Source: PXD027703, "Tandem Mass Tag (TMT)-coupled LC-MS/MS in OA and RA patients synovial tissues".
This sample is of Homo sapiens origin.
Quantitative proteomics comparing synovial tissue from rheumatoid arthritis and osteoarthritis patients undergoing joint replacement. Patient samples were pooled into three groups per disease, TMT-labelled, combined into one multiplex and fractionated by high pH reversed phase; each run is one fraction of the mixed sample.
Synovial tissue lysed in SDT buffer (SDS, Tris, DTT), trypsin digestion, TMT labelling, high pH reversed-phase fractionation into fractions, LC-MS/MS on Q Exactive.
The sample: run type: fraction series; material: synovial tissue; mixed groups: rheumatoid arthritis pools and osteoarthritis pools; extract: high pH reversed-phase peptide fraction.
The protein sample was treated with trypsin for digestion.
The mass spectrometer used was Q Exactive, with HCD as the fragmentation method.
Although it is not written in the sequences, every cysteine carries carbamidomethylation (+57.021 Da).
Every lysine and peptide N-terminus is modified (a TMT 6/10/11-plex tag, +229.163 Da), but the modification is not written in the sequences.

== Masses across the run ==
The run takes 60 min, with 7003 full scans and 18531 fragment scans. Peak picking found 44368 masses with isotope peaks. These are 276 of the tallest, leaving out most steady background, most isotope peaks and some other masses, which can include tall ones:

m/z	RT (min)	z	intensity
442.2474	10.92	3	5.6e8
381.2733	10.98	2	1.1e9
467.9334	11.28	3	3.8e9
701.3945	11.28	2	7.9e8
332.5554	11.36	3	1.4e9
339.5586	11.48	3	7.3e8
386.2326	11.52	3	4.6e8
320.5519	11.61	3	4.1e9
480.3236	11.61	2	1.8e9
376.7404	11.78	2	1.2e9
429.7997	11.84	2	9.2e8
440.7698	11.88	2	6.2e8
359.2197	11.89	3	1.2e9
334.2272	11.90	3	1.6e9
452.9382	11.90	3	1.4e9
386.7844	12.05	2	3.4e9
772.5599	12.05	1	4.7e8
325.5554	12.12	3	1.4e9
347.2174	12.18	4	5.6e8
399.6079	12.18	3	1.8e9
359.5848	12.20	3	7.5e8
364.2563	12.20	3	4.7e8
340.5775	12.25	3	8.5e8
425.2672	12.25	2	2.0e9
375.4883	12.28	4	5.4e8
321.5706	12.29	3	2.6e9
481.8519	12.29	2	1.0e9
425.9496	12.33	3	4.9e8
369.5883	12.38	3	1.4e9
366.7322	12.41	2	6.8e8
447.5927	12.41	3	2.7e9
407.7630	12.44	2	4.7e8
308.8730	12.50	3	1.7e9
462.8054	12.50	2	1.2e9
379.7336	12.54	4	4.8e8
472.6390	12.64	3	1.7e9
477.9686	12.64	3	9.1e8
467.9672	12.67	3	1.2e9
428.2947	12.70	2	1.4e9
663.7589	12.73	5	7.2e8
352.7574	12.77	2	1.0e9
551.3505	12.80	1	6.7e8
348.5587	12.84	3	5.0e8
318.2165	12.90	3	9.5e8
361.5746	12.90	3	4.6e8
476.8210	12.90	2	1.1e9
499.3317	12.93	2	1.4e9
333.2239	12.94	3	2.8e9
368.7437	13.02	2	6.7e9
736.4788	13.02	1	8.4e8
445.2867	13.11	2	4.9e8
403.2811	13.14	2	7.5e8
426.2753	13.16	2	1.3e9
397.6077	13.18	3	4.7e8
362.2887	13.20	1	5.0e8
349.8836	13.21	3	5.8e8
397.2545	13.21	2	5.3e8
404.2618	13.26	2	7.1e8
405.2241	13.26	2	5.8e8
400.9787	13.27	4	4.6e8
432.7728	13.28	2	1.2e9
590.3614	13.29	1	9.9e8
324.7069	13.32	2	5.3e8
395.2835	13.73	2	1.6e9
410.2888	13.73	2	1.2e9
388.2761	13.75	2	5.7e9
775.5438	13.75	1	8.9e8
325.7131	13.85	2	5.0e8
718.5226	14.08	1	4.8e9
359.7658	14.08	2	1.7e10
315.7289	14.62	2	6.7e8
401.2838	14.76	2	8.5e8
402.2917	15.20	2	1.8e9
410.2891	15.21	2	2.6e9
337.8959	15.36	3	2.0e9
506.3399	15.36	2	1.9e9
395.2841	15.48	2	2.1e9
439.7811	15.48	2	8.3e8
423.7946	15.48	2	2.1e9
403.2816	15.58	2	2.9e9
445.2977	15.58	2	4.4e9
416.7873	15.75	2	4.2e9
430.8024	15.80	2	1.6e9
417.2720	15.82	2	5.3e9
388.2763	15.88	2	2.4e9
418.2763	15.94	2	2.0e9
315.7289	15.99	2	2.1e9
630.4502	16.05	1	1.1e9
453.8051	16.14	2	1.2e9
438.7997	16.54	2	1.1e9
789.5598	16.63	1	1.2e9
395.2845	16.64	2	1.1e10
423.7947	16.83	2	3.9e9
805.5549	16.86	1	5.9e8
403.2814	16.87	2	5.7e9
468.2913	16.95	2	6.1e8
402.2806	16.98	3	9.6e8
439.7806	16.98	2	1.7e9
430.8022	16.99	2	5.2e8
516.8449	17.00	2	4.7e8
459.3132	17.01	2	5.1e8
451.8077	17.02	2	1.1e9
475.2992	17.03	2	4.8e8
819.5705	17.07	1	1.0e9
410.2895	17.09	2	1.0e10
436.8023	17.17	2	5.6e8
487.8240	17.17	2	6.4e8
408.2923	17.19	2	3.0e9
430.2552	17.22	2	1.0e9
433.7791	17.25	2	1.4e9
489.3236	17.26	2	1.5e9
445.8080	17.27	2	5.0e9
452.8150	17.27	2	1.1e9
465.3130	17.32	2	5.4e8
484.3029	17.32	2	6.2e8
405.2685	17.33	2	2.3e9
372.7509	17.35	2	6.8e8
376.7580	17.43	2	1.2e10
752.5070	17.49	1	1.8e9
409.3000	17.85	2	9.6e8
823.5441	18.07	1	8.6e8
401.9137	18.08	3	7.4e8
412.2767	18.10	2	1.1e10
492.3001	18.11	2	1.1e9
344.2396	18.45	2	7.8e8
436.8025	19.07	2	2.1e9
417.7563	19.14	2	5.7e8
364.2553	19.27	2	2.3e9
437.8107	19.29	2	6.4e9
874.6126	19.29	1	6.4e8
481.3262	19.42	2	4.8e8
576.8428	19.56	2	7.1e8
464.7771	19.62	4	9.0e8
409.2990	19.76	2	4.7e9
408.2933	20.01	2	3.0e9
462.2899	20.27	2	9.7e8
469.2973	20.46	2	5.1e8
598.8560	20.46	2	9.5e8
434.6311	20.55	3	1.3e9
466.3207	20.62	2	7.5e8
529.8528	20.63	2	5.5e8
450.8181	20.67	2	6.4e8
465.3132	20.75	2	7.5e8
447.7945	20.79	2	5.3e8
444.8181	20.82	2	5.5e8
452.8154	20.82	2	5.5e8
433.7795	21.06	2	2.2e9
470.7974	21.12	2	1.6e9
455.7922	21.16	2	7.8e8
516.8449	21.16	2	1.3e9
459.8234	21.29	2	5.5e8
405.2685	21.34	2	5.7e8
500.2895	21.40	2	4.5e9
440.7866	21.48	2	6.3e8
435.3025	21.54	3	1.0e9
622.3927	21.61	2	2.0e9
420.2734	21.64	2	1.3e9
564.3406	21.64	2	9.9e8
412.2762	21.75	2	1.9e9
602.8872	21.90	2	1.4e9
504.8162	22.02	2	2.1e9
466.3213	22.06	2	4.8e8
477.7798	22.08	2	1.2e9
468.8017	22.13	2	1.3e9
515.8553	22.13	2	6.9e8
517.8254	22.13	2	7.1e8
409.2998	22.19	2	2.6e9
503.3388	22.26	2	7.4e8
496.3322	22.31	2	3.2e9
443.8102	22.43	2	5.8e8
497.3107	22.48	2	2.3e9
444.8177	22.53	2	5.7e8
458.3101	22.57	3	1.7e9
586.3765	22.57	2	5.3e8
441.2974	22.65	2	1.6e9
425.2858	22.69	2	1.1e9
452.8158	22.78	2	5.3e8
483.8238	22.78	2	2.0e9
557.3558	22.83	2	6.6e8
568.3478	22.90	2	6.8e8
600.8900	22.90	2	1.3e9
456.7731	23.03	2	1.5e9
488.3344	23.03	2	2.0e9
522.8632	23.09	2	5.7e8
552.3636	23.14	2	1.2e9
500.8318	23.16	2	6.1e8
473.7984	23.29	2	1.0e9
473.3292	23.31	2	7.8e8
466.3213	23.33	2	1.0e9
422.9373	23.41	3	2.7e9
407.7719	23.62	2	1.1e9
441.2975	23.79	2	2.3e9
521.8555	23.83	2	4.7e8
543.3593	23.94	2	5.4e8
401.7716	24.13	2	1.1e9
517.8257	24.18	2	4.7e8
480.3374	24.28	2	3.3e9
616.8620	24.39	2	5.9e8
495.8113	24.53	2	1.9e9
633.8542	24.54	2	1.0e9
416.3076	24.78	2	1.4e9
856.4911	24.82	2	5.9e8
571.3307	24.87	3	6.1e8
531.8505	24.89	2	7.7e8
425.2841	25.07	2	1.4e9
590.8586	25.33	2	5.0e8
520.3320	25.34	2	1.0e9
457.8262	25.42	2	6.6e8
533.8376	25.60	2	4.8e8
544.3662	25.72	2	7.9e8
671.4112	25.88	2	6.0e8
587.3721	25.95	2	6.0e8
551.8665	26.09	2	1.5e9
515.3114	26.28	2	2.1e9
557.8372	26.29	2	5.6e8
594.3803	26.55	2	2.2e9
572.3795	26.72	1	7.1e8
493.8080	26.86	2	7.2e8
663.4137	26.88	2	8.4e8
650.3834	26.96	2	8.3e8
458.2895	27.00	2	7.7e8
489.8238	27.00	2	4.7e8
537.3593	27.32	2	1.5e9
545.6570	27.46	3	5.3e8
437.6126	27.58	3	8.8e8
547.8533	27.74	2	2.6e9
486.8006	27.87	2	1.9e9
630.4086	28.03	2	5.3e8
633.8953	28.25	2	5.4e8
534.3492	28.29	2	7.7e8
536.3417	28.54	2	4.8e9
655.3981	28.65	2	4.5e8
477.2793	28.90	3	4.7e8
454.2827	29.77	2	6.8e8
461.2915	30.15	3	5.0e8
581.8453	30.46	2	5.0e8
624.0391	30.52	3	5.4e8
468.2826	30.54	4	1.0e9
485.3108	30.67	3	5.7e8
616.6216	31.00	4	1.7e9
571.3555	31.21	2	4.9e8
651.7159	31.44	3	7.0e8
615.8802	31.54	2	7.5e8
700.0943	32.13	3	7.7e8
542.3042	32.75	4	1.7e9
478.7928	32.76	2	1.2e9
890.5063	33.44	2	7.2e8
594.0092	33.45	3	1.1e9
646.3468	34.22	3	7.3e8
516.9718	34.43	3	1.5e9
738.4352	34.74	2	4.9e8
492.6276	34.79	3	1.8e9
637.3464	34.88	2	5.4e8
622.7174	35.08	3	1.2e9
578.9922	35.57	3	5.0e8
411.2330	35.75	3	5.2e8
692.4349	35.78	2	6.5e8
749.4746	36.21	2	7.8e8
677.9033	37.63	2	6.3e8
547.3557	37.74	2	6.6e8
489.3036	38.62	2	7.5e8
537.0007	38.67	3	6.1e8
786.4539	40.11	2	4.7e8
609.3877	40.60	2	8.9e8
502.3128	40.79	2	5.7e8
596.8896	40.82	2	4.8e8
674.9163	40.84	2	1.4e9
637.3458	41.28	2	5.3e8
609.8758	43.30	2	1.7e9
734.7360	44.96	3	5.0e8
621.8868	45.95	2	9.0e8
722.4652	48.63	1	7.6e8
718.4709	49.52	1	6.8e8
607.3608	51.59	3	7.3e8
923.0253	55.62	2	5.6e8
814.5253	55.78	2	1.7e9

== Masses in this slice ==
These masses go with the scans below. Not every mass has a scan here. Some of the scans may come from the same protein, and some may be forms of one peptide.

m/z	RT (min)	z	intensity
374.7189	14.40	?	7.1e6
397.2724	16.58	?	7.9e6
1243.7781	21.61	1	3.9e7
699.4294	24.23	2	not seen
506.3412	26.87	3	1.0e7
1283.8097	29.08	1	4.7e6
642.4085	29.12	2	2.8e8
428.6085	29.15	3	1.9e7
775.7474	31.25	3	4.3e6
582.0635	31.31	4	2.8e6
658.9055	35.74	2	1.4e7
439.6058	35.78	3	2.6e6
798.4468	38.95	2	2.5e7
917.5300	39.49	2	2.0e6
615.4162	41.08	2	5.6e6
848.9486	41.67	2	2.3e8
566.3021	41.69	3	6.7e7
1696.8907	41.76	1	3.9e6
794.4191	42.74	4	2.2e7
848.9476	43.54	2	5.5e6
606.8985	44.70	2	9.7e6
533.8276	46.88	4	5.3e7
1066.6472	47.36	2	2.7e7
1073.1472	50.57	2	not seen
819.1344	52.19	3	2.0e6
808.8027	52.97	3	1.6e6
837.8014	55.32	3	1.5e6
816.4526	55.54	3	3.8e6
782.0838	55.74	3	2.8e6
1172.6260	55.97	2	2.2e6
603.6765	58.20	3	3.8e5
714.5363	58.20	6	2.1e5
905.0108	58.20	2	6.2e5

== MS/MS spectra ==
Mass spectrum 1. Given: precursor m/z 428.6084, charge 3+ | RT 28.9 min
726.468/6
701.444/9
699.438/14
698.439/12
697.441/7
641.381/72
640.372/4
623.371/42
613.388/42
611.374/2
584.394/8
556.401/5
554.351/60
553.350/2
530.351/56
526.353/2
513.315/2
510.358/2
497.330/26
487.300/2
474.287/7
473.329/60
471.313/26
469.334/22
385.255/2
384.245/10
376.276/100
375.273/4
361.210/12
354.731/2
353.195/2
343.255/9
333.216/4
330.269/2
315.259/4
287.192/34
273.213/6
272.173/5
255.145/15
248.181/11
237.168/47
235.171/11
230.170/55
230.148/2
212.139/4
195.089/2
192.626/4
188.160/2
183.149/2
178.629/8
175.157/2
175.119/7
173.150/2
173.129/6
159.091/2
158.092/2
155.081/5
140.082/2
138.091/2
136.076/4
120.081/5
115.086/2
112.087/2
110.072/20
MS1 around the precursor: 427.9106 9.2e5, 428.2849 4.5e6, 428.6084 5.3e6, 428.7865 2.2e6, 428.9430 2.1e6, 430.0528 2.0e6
Match: GPIGSIGPK
Est. probability: 0.99
Protein: Collagen alpha-3(VI) chain (COL6A3, P12111)
Annotation:
155.08 → int. GP
230.17 → intact tag
237.17 → y2++
287.19 → b1
333.22 → y8+++
376.28 → y1
384.25 → b2
469.33 → a3
473.33 → y2
497.33 → b3
526.35 → a4
530.35 → y3
554.35 → b4
613.39 → a5
623.37 → b5-H2O
641.38 → b5

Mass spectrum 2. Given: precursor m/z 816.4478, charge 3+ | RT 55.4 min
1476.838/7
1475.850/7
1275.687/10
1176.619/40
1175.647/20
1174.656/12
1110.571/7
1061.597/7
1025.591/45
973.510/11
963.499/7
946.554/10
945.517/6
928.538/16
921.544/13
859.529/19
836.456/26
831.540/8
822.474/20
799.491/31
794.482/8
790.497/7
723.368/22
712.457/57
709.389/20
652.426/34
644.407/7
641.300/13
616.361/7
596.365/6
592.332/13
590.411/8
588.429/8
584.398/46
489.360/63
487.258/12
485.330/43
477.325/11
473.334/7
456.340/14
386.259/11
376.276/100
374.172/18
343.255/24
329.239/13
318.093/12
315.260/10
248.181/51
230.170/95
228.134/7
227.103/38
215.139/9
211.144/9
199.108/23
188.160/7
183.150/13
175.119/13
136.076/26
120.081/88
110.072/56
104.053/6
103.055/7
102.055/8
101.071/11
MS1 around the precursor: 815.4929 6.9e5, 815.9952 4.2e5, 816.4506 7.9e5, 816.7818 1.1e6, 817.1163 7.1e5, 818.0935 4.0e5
Match: VGVVQFSN[Deamidated]DVFPEFYLK
Est. probability: 0.98
Protein: Collagen alpha-3(VI) chain (COL6A3, P12111)
Annotation:
101.07 → imm Q
102.06 → imm E
120.08 → imm F
136.08 → imm Y
199.11 → int. PE-CO
227.10 → int. PE
228.13 → int. VQ
230.17 → intact tag
318.09 → int. SN[Deamidated]D
329.24 → b1
374.17 → int. FPE
376.28 → y1
386.26 → b2
485.33 → b3
489.36 → y2
584.40 → b4
652.43 → y3
712.46 → b5
799.49 → y4
859.53 → b6
928.54 → y5
946.55 → b7
1025.59 → y6
1061.60 → b8
1176.62 → b9
1275.69 → b10

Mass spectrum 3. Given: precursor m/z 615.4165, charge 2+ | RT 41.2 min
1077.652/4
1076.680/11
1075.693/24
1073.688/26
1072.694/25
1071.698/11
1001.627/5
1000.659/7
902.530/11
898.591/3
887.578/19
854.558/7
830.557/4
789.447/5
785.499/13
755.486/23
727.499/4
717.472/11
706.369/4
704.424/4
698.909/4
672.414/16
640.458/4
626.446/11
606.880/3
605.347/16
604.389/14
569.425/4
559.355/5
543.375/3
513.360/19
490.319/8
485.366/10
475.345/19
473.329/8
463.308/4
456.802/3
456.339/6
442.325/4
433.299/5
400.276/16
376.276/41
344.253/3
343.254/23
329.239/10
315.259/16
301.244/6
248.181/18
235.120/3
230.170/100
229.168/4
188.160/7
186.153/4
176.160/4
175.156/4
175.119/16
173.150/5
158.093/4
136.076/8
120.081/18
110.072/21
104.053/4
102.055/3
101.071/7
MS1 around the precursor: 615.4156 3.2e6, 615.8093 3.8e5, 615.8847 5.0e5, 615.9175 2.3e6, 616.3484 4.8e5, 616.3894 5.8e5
Match: LGLLEVK
Est. probability: 0.99
Protein: Thromboxane-A synthase (TBXAS1, P24557)
Annotation:
102.06 → imm E
230.17 → intact tag
315.26 → a1
343.25 → b1
376.28 → y1
400.28 → b2
475.35 → y2
485.37 → a3
513.36 → b3
604.39 → y3
626.45 → b4
717.47 → y4
755.49 → b5
830.56 → y5
854.56 → b6
887.58 → y6

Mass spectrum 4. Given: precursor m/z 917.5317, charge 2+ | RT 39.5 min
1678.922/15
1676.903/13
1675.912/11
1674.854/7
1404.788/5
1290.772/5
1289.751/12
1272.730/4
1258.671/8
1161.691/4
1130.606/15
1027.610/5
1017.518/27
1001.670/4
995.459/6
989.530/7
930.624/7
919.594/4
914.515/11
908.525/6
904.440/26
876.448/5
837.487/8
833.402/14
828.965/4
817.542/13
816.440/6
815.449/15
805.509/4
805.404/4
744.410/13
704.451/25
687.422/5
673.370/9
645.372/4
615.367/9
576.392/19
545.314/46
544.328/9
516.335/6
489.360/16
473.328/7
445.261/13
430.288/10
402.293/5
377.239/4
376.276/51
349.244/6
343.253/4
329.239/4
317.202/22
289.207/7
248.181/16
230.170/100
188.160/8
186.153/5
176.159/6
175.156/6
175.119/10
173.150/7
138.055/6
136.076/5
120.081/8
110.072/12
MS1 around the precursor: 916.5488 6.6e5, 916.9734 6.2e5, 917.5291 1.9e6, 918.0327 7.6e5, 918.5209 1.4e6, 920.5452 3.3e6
Match: SIDQCALIQSIK
Est. probability: 0.99
Protein: Collagen alpha-3(VI) chain (COL6A3, P12111)
Annotation:
230.17 → intact tag
289.21 → a1
317.20 → b1
376.28 → y1
402.29 → a2
430.29 → b2
489.36 → y2
545.31 → b3
576.39 → y3
645.37 → y9++
673.37 → b4
687.42 → y4-NH3
704.45 → y4
805.40 → a5
817.54 → y5
833.40 → b5
876.45 → a6
904.44 → b6
908.53 → precursor-H2O++
930.62 → y6
989.53 → a7
1001.67 → y7
1017.52 → b7
1130.61 → b8
1161.69 → y8
1258.67 → b9
1272.73 → y9-NH3
1289.75 → y9
1404.79 → y10

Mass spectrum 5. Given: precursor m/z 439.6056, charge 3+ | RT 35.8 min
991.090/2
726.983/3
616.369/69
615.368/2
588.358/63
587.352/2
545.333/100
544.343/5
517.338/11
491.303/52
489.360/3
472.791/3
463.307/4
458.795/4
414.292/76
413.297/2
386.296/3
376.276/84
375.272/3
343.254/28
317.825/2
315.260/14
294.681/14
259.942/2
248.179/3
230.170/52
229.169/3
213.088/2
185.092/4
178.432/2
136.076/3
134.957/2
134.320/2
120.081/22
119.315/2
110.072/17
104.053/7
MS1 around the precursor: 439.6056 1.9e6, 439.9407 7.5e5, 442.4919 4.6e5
Match: LAMAIPDK
Est. probability: 0.99
Protein: 1,4-alpha-glucan-branching enzyme (GBE1, Q04446)
Annotation:
104.05 → imm M
185.09 → int. PD-CO
213.09 → int. PD
230.17 → intact tag
294.68 → y3++
315.26 → a1
343.25 → b1
376.28 → y1
386.30 → a2
414.29 → b2
491.30 → y2
517.34 → a3
545.33 → b3
588.36 → y3
616.37 → b4

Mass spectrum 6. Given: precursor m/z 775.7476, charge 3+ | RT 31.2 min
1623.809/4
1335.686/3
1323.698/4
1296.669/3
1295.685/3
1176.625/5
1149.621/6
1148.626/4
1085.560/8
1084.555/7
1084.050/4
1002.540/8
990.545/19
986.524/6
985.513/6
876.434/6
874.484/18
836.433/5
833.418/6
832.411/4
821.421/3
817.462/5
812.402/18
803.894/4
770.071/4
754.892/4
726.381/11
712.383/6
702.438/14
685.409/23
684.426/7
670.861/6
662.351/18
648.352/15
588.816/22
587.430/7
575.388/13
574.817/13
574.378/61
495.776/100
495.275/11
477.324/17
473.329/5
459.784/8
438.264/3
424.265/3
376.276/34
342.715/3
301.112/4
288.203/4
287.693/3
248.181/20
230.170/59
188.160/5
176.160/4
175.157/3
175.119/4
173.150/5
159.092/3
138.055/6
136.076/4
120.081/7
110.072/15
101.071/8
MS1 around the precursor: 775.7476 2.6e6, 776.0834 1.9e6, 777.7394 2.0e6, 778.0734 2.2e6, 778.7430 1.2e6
Match: KQCDWFQGDQPTK
Est. probability: 0.99
Protein: Collagen alpha-3(VI) chain (COL6A3, P12111)
Annotation:
101.07 → imm Q
120.08 → imm F
159.09 → imm W
230.17 → intact tag
287.69 → y3++
301.11 → int. QGD
342.72 → y4-H2O++
376.28 → y1
438.26 → b3++
477.32 → y2
495.78 → b4++
574.38 → y3
587.43 → b1
588.82 → b5++
662.35 → b6++
684.43 → y4-H2O
685.41 → y4-NH3
702.44 → y4
726.38 → b7++
754.89 → b8++
770.07 → precursor-NH3+++
803.89 → b9-NH3++
812.40 → b9++
817.46 → y5
874.48 → y6
876.43 → b10++
985.51 → y7-NH3
986.52 → y7-NH3 13C
990.55 → b4
1002.54 → y7
1148.63 → a5
1149.62 → y8
1176.63 → b5
1323.70 → b6
1335.69 → y9
1623.81 → b9

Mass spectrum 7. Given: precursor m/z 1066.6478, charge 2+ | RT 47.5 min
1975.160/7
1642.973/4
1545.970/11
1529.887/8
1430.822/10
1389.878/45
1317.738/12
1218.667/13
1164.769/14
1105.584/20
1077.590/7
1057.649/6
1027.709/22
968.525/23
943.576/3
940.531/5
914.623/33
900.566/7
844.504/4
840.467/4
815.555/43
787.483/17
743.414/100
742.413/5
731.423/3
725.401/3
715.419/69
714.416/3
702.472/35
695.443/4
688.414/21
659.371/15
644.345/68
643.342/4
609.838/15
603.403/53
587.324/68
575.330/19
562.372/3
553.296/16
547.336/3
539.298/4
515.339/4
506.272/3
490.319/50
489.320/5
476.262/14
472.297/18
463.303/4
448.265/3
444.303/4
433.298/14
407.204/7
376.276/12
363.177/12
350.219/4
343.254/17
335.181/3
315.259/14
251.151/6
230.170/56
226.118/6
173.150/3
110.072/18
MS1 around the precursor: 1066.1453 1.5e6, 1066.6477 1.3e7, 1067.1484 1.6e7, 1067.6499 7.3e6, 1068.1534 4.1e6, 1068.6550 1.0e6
Match: IEDGVPQHLVLVLGGK
Est. probability: 0.99
Protein: Collagen alpha-3(VI) chain (COL6A3, P12111)
Annotation:
110.07 → imm H
226.12 → int. PQ
230.17 → intact tag
251.15 → int. HL
315.26 → a1
343.25 → b1
350.22 → int. HLV
363.18 → int. PQH
376.28 → y1
433.30 → y2
444.30 → a2
463.30 → int. HLVL
472.30 → b2
476.26 → int. PQHL
490.32 → y3
553.30 → b8++
575.33 → int. PQHLV
587.32 → b3
603.40 → y4
609.84 → b9++
644.35 → b4
659.37 → b10++
688.41 → int. PQHLVL
695.44 → y11++
702.47 → y5
715.42 → a5
725.40 → b5-H2O
743.41 → b5
815.56 → y6
840.47 → b6
914.62 → y7
940.53 → a7
968.53 → b7
1027.71 → y8
1057.65 → precursor-H2O++
1077.59 → a8
1105.58 → b8
1164.77 → y9
1218.67 → b9
1317.74 → b10
1389.88 → y11
1430.82 → b11
1529.89 → b12
1545.97 → y13
1642.97 → b13

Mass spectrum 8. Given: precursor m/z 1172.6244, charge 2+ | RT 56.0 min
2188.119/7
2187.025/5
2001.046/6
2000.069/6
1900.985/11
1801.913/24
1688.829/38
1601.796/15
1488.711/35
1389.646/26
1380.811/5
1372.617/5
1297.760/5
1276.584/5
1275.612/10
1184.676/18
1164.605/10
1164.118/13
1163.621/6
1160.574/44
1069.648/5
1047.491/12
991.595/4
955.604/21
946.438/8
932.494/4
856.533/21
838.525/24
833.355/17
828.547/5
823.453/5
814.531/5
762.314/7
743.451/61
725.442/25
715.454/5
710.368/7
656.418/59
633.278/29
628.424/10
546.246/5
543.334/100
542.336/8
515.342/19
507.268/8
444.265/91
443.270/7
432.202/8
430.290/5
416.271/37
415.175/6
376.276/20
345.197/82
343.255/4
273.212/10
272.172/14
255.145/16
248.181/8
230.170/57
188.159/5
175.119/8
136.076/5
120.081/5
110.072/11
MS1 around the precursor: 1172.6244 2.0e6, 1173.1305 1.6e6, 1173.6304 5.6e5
Match: DVVLSIVNDLTIAESNCPR
Est. probability: 0.99
Protein: Collagen alpha-3(VI) chain (COL6A3, P12111)
Annotation:
175.12 → y1
230.17 → intact tag
255.15 → y2-NH3
272.17 → y2
345.20 → b1
415.18 → y3-NH3
416.27 → a2
432.20 → y3
444.27 → b2
515.34 → a3
543.33 → b3
546.25 → y4
628.42 → a4
633.28 → y5
656.42 → b4
715.45 → a5
725.44 → b5-H2O
743.45 → b5
762.31 → y6
833.36 → y7
838.53 → b6-H2O
856.53 → b6
946.44 → y8
955.60 → b7
1047.49 → y9
1069.65 → b8
1160.57 → y10
1163.62 → precursor-H2O++
1164.12 → precursor-NH3++
1184.68 → b9
1275.61 → y11
1297.76 → b10
1372.62 → y12-NH3
1389.65 → y12
1488.71 → y13
1601.80 → y14
1688.83 → y15
1801.91 → y16
1900.99 → y17

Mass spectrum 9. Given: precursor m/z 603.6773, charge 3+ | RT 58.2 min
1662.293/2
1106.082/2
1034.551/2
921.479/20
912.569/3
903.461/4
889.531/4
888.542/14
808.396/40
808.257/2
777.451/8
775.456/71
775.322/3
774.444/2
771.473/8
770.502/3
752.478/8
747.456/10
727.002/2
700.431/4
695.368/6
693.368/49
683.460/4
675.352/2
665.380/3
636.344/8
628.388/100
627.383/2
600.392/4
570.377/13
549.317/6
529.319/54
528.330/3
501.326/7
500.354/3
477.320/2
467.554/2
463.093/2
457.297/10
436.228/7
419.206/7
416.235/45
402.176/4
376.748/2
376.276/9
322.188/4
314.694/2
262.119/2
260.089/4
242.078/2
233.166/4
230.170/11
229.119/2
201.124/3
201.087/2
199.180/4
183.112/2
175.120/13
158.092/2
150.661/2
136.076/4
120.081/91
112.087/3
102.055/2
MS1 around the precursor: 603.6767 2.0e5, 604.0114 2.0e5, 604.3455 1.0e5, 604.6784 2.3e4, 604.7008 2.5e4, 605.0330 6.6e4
Match: ADIVFLLDGSINFR
Est. probability: 0.99
Protein: Collagen alpha-3(VI) chain (COL6A3, P12111)
Annotation:
112.09 → imm R-NH3
120.08 → imm F
158.09 → y1-NH3
175.12 → y1
183.11 → int. SI-H2O
201.12 → int. SI
229.12 → int. DI
230.17 → intact tag
242.08 → int. DGS-H2O
260.09 → int. DGS
262.12 → int. NF
322.19 → y2
416.24 → b2
419.21 → y3-NH3
436.23 → y3
501.33 → a3
529.32 → b3
549.32 → y4
600.39 → a4
628.39 → b4
636.34 → y5
675.35 → y6-H2O
693.37 → y6
747.46 → a5
775.46 → b5
808.40 → y7
888.54 → b6
903.46 → y8-H2O
921.48 → y8

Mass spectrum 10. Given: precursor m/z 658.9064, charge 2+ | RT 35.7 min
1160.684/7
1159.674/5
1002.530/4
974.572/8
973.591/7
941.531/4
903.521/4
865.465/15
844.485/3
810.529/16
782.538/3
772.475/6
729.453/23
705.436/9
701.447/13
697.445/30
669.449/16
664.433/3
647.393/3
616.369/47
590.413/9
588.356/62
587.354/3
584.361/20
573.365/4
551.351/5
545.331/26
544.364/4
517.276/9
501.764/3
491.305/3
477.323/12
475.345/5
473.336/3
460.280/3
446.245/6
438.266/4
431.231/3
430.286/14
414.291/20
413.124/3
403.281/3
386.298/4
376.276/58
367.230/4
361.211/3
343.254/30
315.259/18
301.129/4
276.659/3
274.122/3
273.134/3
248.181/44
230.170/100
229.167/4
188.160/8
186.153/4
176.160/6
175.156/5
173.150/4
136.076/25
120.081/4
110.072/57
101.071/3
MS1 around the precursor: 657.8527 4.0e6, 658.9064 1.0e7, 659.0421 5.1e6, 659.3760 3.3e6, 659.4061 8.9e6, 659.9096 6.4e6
The same neutral mass as scan 5, at another charge and at about the same time. The peaks in common include scan 5's b1, b2, b3, b4, y1, y2 and y3.
Match: LAMAIPDK
Est. probability: 0.99
Protein: 1,4-alpha-glucan-branching enzyme (GBE1, Q04446)
Annotation:
230.17 → intact tag
274.12 → int. AMA
315.26 → a1
343.25 → b1
376.28 → y1
386.30 → a2
414.29 → b2
491.31 → y2
545.33 → b3
588.36 → y3
616.37 → b4
701.45 → y4
729.45 → b5
772.48 → y5
903.52 → y6
941.53 → b7

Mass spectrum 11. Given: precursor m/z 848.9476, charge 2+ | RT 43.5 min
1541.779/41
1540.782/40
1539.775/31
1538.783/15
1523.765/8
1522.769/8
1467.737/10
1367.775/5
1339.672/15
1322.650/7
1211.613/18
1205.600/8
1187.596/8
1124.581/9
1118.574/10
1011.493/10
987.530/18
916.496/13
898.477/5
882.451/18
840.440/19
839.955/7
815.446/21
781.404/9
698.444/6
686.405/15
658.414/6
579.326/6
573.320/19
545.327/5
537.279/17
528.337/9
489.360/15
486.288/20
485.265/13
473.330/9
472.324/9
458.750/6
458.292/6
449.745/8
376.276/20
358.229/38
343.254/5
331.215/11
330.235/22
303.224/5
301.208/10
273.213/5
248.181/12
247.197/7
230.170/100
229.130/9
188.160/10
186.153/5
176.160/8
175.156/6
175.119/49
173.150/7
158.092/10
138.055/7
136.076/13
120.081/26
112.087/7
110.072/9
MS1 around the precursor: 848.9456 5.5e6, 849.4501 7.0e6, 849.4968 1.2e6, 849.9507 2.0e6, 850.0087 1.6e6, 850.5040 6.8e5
Match: QQSLETAMSFVAR
Est. probability: 0.99
Protein: Collagen alpha-3(VI) chain (COL6A3, P12111)
Annotation:
112.09 → imm R-NH3
120.08 → imm F
158.09 → y1-NH3
175.12 → y1
229.13 → y2-NH3
230.17 → intact tag
330.24 → a1
358.23 → b1
458.29 → a2
486.29 → b2
545.33 → a3
573.32 → b3
579.33 → y5
658.41 → a4
686.41 → b4
781.40 → y7
815.45 → b5
840.44 → precursor-NH3++
882.45 → y8
898.48 → b6-H2O
916.50 → b6
987.53 → b7
1011.49 → y9
1118.57 → b8
1124.58 → y10
1187.60 → b9-H2O
1205.60 → b9
1211.61 → y11
1322.65 → y12-NH3
1339.67 → y12
1522.77 → b12
1523.77 → b12 13C

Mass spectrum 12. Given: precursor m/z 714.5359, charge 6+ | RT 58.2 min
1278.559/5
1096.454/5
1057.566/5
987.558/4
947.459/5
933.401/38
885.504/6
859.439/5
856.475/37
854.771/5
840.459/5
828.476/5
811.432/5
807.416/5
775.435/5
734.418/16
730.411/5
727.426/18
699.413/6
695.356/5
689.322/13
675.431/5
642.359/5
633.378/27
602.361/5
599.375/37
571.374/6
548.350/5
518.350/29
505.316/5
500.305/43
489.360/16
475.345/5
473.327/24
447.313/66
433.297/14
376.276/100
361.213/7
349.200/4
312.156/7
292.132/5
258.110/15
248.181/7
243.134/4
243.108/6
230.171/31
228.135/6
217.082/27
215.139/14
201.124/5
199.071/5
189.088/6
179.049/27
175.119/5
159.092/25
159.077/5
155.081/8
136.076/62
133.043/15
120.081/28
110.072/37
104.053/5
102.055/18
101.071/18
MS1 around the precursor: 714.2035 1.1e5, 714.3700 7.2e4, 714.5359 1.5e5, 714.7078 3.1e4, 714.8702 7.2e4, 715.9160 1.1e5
Match: VGNVQELSELSEQVLETLHDAMHETLCPGVTDAAK isolated at M+3
Est. probability: 0.90
Protein: Collagen alpha-3(VI) chain (COL6A3, P12111)
Annotation:
101.07 → imm Q
102.06 → imm E
104.05 → imm M
110.07 → imm H
133.04 → imm C(cam)
155.08 → int. PG
189.09 → int. SE-CO
199.07 → int. SE-H2O
201.12 → int. LS
215.14 → int. TL
217.08 → int. SE
228.14 → int. VQ
230.17 → intact tag
243.13 → int. EL
258.11 → int. QE
376.28 → y1
447.31 → y2
500.31 → b3
518.35 → y3
571.37 → a4
599.38 → b4
633.38 → y4
727.43 → b5
734.42 → y5
828.48 → a6
856.48 → b6
987.56 → y8

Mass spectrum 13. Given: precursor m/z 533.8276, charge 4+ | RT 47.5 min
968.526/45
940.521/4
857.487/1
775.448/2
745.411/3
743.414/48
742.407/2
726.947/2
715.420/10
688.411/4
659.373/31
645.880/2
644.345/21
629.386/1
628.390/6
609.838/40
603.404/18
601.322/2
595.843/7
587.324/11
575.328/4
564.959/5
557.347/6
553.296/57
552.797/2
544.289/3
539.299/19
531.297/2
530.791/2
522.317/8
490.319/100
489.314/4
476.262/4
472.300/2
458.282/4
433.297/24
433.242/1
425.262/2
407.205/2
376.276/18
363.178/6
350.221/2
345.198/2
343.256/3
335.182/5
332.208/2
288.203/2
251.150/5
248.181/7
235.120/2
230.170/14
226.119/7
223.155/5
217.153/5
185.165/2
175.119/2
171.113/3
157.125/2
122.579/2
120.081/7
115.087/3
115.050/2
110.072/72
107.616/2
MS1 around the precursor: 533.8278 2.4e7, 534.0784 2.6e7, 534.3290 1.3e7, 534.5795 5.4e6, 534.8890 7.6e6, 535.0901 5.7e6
The same neutral mass as scan 7, in a different charge state and at about the same time. Recurring here: that scan's b7, b8++, b9++, b10++, y1, y2, y3 and y4.
Match: IEDGVPQHLVLVLGGK
Est. probability: 0.99
Protein: Collagen alpha-3(VI) chain (COL6A3, P12111)
Annotation:
110.07 → imm H
115.05 → int. GG
171.11 → int. LG
217.15 → y2++
223.16 → int. HL-CO
226.12 → int. PQ
230.17 → intact tag
251.15 → int. HL
343.26 → b1
350.22 → int. HLV
363.18 → int. PQH
376.28 → y1
433.30 → y2
472.30 → b2
476.26 → int. PQHL
490.32 → y3
544.29 → b8-H2O++
553.30 → b8++
575.33 → int. PQHLV
587.32 → b3
601.32 → b9-NH3++
603.40 → y4
609.84 → b9++
644.35 → b4
659.37 → b10++
688.41 → int. PQHLVL
715.42 → a5
743.41 → b5
968.53 → b7

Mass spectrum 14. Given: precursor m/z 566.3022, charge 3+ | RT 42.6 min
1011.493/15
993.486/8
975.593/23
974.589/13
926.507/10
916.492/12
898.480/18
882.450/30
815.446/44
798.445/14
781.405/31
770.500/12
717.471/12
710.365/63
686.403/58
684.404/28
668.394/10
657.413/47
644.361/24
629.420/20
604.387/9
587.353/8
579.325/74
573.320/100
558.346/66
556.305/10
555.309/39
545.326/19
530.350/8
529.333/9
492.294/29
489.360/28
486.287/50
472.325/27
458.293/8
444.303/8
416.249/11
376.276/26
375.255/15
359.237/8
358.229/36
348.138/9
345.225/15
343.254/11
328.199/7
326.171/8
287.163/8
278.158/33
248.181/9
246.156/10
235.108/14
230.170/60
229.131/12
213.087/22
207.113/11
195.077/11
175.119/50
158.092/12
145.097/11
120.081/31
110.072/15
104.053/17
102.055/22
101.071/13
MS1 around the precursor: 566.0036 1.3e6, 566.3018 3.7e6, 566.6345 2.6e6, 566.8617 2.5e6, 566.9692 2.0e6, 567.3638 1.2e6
The same neutral mass as scan 11, at another charge. Recurring here: that scan's b4, b5, b6, y1, y5, y7, y8 and y9.
Match: QQSLETAMSFVAR
Est. probability: 0.99
Protein: Collagen alpha-3(VI) chain (COL6A3, P12111)
Annotation:
101.07 → imm Q
102.06 → imm E
104.05 → imm M
120.08 → imm F
158.09 → y1-NH3
175.12 → y1
207.11 → int. SF-CO
229.13 → y2-NH3
230.17 → intact tag
235.11 → int. SF
246.16 → y2
328.20 → y3-NH3
345.23 → y3
358.23 → b1
458.29 → a2
486.29 → b2
492.29 → y4
545.33 → a3
555.31 → b3-H2O
573.32 → b3
579.33 → y5
668.39 → b4-H2O
686.40 → b4
710.37 → y6
781.41 → y7
815.45 → b5
882.45 → y8
898.48 → b6-H2O
916.49 → b6
993.49 → y9-H2O
1011.49 → y9

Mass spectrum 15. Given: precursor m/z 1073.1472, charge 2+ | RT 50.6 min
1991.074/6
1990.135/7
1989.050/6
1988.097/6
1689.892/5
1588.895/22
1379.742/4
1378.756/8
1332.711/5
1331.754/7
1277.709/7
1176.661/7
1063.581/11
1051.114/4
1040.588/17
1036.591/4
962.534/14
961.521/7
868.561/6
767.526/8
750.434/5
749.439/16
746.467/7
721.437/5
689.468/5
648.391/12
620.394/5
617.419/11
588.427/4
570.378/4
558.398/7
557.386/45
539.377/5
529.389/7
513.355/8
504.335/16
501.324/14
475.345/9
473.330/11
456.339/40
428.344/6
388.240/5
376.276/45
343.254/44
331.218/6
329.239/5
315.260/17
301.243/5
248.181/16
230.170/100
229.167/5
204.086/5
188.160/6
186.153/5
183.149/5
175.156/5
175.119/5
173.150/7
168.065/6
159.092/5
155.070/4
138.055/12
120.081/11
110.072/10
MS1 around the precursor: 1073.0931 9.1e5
Match: LLTPITTLTSEQ[Deamidated]IQK
Est. probability: 0.99
Protein: Collagen alpha-3(VI) chain (COL6A3, P12111)
Annotation:
230.17 → intact tag
315.26 → a1
343.25 → b1
376.28 → y1
428.34 → a2
456.34 → b2
504.34 → y2
529.39 → a3
539.38 → b3-H2O
557.39 → b3
617.42 → y3
746.47 → y4
767.53 → b5
868.56 → b6
962.53 → y6
1063.58 → y7
1176.66 → y8
1277.71 → y9
1378.76 → y10
1588.90 → y12

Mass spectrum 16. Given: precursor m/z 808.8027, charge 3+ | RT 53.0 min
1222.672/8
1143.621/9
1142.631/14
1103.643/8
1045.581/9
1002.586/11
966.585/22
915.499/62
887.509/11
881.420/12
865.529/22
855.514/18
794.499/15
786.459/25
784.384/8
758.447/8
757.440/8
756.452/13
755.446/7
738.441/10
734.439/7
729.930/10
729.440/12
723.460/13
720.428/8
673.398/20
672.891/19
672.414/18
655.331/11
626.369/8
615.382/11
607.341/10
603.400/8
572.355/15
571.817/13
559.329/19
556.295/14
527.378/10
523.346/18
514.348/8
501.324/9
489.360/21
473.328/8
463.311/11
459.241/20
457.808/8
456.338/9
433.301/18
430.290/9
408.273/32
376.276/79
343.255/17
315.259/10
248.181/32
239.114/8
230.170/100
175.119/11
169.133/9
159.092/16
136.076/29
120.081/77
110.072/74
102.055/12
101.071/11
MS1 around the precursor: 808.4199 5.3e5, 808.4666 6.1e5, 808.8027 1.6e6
Match: SIELNEPPLVHTAASLFK
Est. probability: 0.98
Protein: Proteasome subunit beta type-6 (PSMB6, P28072)
Annotation:
102.06 → imm E
110.07 → imm H
120.08 → imm F
230.17 → intact tag
239.11 → int. HT
376.28 → y1
430.29 → b2
523.35 → y2
559.33 → b3
672.41 → b4
723.46 → y4
755.45 → y12++
786.46 → b5
794.50 → y5
865.53 → y6
887.51 → a6
915.50 → b6
966.59 → y7
1103.64 → y8

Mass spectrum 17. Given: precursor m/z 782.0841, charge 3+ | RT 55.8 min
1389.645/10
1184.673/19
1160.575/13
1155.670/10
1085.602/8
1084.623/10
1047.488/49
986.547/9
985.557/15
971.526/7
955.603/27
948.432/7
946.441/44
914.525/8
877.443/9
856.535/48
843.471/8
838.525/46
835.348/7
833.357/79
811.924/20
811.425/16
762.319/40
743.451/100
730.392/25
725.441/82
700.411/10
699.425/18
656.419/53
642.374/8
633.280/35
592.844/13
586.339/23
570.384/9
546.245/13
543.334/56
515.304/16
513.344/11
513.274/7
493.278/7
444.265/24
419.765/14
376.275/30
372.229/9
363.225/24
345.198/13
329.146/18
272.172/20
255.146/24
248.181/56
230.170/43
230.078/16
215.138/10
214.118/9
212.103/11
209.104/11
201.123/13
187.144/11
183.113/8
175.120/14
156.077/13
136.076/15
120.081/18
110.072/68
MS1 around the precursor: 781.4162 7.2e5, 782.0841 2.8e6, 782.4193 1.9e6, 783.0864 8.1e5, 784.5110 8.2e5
The same neutral mass as scan 8, in a different charge state and at about the same time. Recurring here: that scan's y4, y5, y6, y7, y8, y9, y10 and y12.
Match: DVVLSIVNDLTIAESNCPR
Est. probability: 0.99
Protein: Collagen alpha-3(VI) chain (COL6A3, P12111)
Annotation:
175.12 → y1
183.11 → int. LS-H2O
187.14 → int. LT-CO
201.12 → int. LS
214.12 → int. VN
215.14 → int. LT
230.08 → int. ND
230.17 → intact tag
255.15 → y2-NH3
272.17 → y2
329.15 → int. VND
345.20 → b1
444.27 → b2
543.33 → b3
546.25 → y4
633.28 → y5
656.42 → b4
725.44 → b5-H2O
743.45 → b5
762.32 → y6
833.36 → y7
838.53 → b6-H2O
856.54 → b6
946.44 → y8
955.60 → b7
1047.49 → y9
1160.58 → y10
1184.67 → b9
1389.65 → y12

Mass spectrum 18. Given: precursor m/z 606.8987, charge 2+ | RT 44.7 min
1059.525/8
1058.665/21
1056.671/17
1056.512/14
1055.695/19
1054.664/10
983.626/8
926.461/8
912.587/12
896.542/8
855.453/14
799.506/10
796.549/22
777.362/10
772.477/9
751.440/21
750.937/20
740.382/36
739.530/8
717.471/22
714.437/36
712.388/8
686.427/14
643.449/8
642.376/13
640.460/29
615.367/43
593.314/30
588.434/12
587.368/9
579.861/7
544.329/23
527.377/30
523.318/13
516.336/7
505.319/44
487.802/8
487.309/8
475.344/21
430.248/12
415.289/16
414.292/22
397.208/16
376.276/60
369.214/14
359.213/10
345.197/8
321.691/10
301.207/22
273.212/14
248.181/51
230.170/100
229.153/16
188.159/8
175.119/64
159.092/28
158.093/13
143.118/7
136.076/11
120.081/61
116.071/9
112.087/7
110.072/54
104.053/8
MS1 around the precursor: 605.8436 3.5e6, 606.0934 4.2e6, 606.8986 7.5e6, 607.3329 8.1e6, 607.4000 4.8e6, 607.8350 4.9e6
Match: ALILVGLER
Est. probability: 0.99
Protein: Collagen alpha-3(VI) chain (COL6A3, P12111)
Annotation:
112.09 → imm R-NH3
158.09 → y1-NH3
175.12 → y1
230.17 → intact tag
273.21 → a1
301.21 → b1
414.29 → b2
527.38 → b3
640.46 → b4
686.43 → y6
739.53 → b5
796.55 → b6
799.51 → y7
912.59 → y8

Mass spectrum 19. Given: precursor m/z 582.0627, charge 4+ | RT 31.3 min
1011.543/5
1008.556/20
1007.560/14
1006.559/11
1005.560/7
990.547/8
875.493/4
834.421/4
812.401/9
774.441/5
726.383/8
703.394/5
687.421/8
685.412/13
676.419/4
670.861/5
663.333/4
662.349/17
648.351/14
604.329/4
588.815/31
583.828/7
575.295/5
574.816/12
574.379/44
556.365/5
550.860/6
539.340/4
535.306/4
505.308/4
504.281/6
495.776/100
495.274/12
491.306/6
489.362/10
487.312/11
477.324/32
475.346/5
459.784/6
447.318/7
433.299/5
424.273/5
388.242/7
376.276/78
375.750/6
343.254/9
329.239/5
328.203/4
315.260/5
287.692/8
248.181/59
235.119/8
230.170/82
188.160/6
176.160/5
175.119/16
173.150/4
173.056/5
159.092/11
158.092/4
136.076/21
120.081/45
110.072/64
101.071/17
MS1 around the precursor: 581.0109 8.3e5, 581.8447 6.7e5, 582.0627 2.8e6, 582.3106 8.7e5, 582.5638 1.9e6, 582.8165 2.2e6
The same neutral mass as scan 6, in a different charge state and at about the same time. The peaks in common include that scan's b5++, b6++, b7++, b9++, y1, y2, y3 and y3++.
Match: KQCDWFQGDQPTK
Est. probability: 0.99
Protein: Collagen alpha-3(VI) chain (COL6A3, P12111)
Annotation:
101.07 → imm Q
120.08 → imm F
159.09 → imm W
173.06 → int. GD
230.17 → intact tag
287.69 → y3++
376.28 → y1
477.32 → y2
495.78 → b4++
556.37 → y3-H2O
574.38 → y3
588.82 → b5++
662.35 → b6++
685.41 → y4-NH3
726.38 → b7++
812.40 → b9++
990.55 → b4

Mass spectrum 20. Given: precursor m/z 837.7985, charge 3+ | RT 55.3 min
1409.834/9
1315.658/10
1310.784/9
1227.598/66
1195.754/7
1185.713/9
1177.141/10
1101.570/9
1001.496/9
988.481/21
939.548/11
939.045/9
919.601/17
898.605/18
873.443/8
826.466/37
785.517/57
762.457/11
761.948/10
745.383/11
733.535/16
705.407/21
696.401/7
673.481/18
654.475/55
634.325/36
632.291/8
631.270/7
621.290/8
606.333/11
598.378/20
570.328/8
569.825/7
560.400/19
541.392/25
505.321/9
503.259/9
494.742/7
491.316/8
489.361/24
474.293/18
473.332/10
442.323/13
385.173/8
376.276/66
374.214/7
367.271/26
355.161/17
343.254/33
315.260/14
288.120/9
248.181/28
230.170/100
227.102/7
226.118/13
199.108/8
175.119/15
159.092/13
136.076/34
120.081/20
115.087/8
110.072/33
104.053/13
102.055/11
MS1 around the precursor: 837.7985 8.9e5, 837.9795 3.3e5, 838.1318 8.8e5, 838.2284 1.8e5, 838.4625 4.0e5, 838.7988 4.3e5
Match: IVVLMLTGEVPEQQLEEAQR
Est. probability: 0.99
Protein: Collagen alpha-3(VI) chain (COL6A3, P12111)
Annotation:
102.06 → imm E
104.05 → imm M
175.12 → y1
230.17 → intact tag
288.12 → int. TGE
315.26 → a1
343.25 → b1
355.16 → int. PEQ
374.21 → y3
442.32 → b2
503.26 → y4
541.39 → b3
654.48 → b4
745.38 → y6
785.52 → b5
873.44 → y7
898.61 → b6
1001.50 → y8
1185.71 → b9
1227.60 → y10

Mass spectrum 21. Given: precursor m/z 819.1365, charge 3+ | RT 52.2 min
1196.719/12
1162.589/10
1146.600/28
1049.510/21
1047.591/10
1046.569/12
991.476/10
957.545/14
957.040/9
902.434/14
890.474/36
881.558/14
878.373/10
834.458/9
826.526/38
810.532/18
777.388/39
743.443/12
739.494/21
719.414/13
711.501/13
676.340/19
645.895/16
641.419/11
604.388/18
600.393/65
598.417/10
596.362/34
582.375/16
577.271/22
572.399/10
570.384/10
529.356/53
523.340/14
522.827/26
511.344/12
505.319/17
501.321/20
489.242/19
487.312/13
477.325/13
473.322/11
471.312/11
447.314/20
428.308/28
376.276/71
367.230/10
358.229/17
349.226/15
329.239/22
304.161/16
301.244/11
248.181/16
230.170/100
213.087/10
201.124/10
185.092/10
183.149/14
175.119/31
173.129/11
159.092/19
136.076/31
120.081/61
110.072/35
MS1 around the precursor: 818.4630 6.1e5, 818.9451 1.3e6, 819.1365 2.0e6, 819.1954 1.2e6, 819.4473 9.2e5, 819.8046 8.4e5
Match: GLTVPIASIDIPSGWDVEK
Est. probability: 0.99
Protein: NAD(P)H-hydrate epimerase (NAXE, Q8NCW5)
Annotation:
159.09 → imm W
230.17 → intact tag
376.28 → y1
487.31 → y2-H2O
501.32 → b3
505.32 → y2
572.40 → a4
600.39 → b4
604.39 → y3
719.41 → y4
810.53 → b6
881.56 → b7
1146.60 → y8
1196.72 → b10

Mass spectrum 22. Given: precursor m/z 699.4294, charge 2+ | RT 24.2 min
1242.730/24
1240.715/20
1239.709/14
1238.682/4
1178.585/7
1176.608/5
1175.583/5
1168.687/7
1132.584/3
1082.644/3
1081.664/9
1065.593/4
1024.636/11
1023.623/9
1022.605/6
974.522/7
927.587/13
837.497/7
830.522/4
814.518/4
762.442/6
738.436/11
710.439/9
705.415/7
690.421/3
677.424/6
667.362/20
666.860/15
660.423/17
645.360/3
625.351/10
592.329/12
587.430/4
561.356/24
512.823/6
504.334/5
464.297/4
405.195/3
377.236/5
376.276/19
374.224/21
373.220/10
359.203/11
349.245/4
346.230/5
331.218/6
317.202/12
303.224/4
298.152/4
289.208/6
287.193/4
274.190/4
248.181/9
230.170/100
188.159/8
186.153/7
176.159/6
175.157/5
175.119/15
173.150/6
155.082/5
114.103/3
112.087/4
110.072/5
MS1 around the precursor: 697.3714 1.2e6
Match: SGPPGIVGQK
Est. probability: 0.99
Protein: Collagen alpha-3(VI) chain (COL6A3, P12111)
Annotation:
230.17 → intact tag
289.21 → a1
317.20 → b1
346.23 → a2
374.22 → b2
376.28 → y1
464.30 → y7++
504.33 → y2
512.82 → y8++
561.36 → y3
625.35 → b5
660.42 → y4
690.42 → precursor-H2O++
710.44 → a6
738.44 → b6
837.50 → b7
927.59 → y7
1024.64 → y8
1081.66 → y9

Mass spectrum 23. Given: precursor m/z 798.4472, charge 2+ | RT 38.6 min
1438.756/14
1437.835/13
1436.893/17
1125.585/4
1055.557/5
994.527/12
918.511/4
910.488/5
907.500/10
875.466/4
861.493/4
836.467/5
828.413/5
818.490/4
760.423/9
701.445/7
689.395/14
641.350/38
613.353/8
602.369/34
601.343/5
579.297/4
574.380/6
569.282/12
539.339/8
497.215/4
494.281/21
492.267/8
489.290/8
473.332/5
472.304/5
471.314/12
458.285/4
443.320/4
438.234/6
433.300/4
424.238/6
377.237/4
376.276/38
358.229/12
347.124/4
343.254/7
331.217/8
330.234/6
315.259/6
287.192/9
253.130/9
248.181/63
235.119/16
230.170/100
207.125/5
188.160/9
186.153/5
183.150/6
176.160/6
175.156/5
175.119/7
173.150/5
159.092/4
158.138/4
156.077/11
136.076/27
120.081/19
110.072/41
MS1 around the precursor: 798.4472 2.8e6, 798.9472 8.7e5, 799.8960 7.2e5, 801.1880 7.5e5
Match: GALMSAFSPEK
Est. probability: 0.99
Protein: Thromboxane-A synthase (TBXAS1, P24557)
Annotation:
120.08 → imm F
230.17 → intact tag
287.19 → b1
330.23 → a2
358.23 → b2
376.28 → y1
443.32 → a3
471.31 → b3
602.37 → y3
689.40 → b5
760.42 → b6
836.47 → y5
907.50 → b7
994.53 → b8
1125.59 → y8

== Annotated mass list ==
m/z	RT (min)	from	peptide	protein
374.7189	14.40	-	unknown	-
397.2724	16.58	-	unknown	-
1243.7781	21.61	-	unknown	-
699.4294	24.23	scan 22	SGPPGIVGQK	COL6A3
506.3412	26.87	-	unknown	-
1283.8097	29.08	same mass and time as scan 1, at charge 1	GPIGSIGPK	COL6A3
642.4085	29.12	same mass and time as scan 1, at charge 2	GPIGSIGPK	COL6A3
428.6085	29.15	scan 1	GPIGSIGPK	COL6A3
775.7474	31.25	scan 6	KQCDWFQGDQPTK	COL6A3
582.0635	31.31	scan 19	KQCDWFQGDQPTK	COL6A3
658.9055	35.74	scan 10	LAMAIPDK	GBE1
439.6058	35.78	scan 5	LAMAIPDK	GBE1
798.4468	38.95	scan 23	GALMSAFSPEK	TBXAS1
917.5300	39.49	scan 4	SIDQCALIQSIK	COL6A3
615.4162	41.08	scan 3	LGLLEVK	TBXAS1
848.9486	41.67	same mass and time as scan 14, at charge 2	QQSLETAMSFVAR	COL6A3
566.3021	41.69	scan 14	QQSLETAMSFVAR	COL6A3
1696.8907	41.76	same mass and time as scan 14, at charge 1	QQSLETAMSFVAR	COL6A3
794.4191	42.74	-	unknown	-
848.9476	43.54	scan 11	QQSLETAMSFVAR	COL6A3
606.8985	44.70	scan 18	ALILVGLER	COL6A3
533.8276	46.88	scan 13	IEDGVPQHLVLVLGGK	COL6A3
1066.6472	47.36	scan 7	IEDGVPQHLVLVLGGK	COL6A3
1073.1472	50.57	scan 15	LLTPITTLTSEQ[Deamidated]IQK	COL6A3
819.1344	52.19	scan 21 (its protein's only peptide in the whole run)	GLTVPIASIDIPSGWDVEK	NAXE (rests on one peptide)
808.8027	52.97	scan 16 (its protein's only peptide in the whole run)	SIELNEPPLVHTAASLFK	PSMB6 (rests on one peptide)
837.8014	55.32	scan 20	IVVLMLTGEVPEQQLEEAQR	COL6A3
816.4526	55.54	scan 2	VGVVQFSN[Deamidated]DVFPEFYLK	COL6A3
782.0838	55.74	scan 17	DVVLSIVNDLTIAESNCPR	COL6A3
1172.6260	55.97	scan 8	DVVLSIVNDLTIAESNCPR	COL6A3
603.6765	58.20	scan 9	ADIVFLLDGSINFR	COL6A3
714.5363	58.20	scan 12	VGNVQELSELSEQVLETLHDAMHETLCPGVTDAAK isolated at M+3	COL6A3
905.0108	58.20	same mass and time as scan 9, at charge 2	ADIVFLLDGSINFR	COL6A3

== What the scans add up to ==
- Scans 1, 2, 4, 6, 7, 8, 9, 11, 12, 13, 14, 15, 17, 18, 19, 20 and 22: 13 peptides of Collagen alpha-3(VI) chain (COL6A3, P12111). These scans cover residues 1404-1418, 1475-1491, 1536-1551, 1638-1651, 1799-1833, 1976-1984, 2044-2052, 2346-2355, 2373-2384, 2423-2441, 2484-2496, 2738-2757 and 2834-2846 of its 3177 residues.
- Scans 3 and 23: 2 peptides of Thromboxane-A synthase (TBXAS1, P24557). These scans cover residues 137-147 and 484-490 of its 533 residues.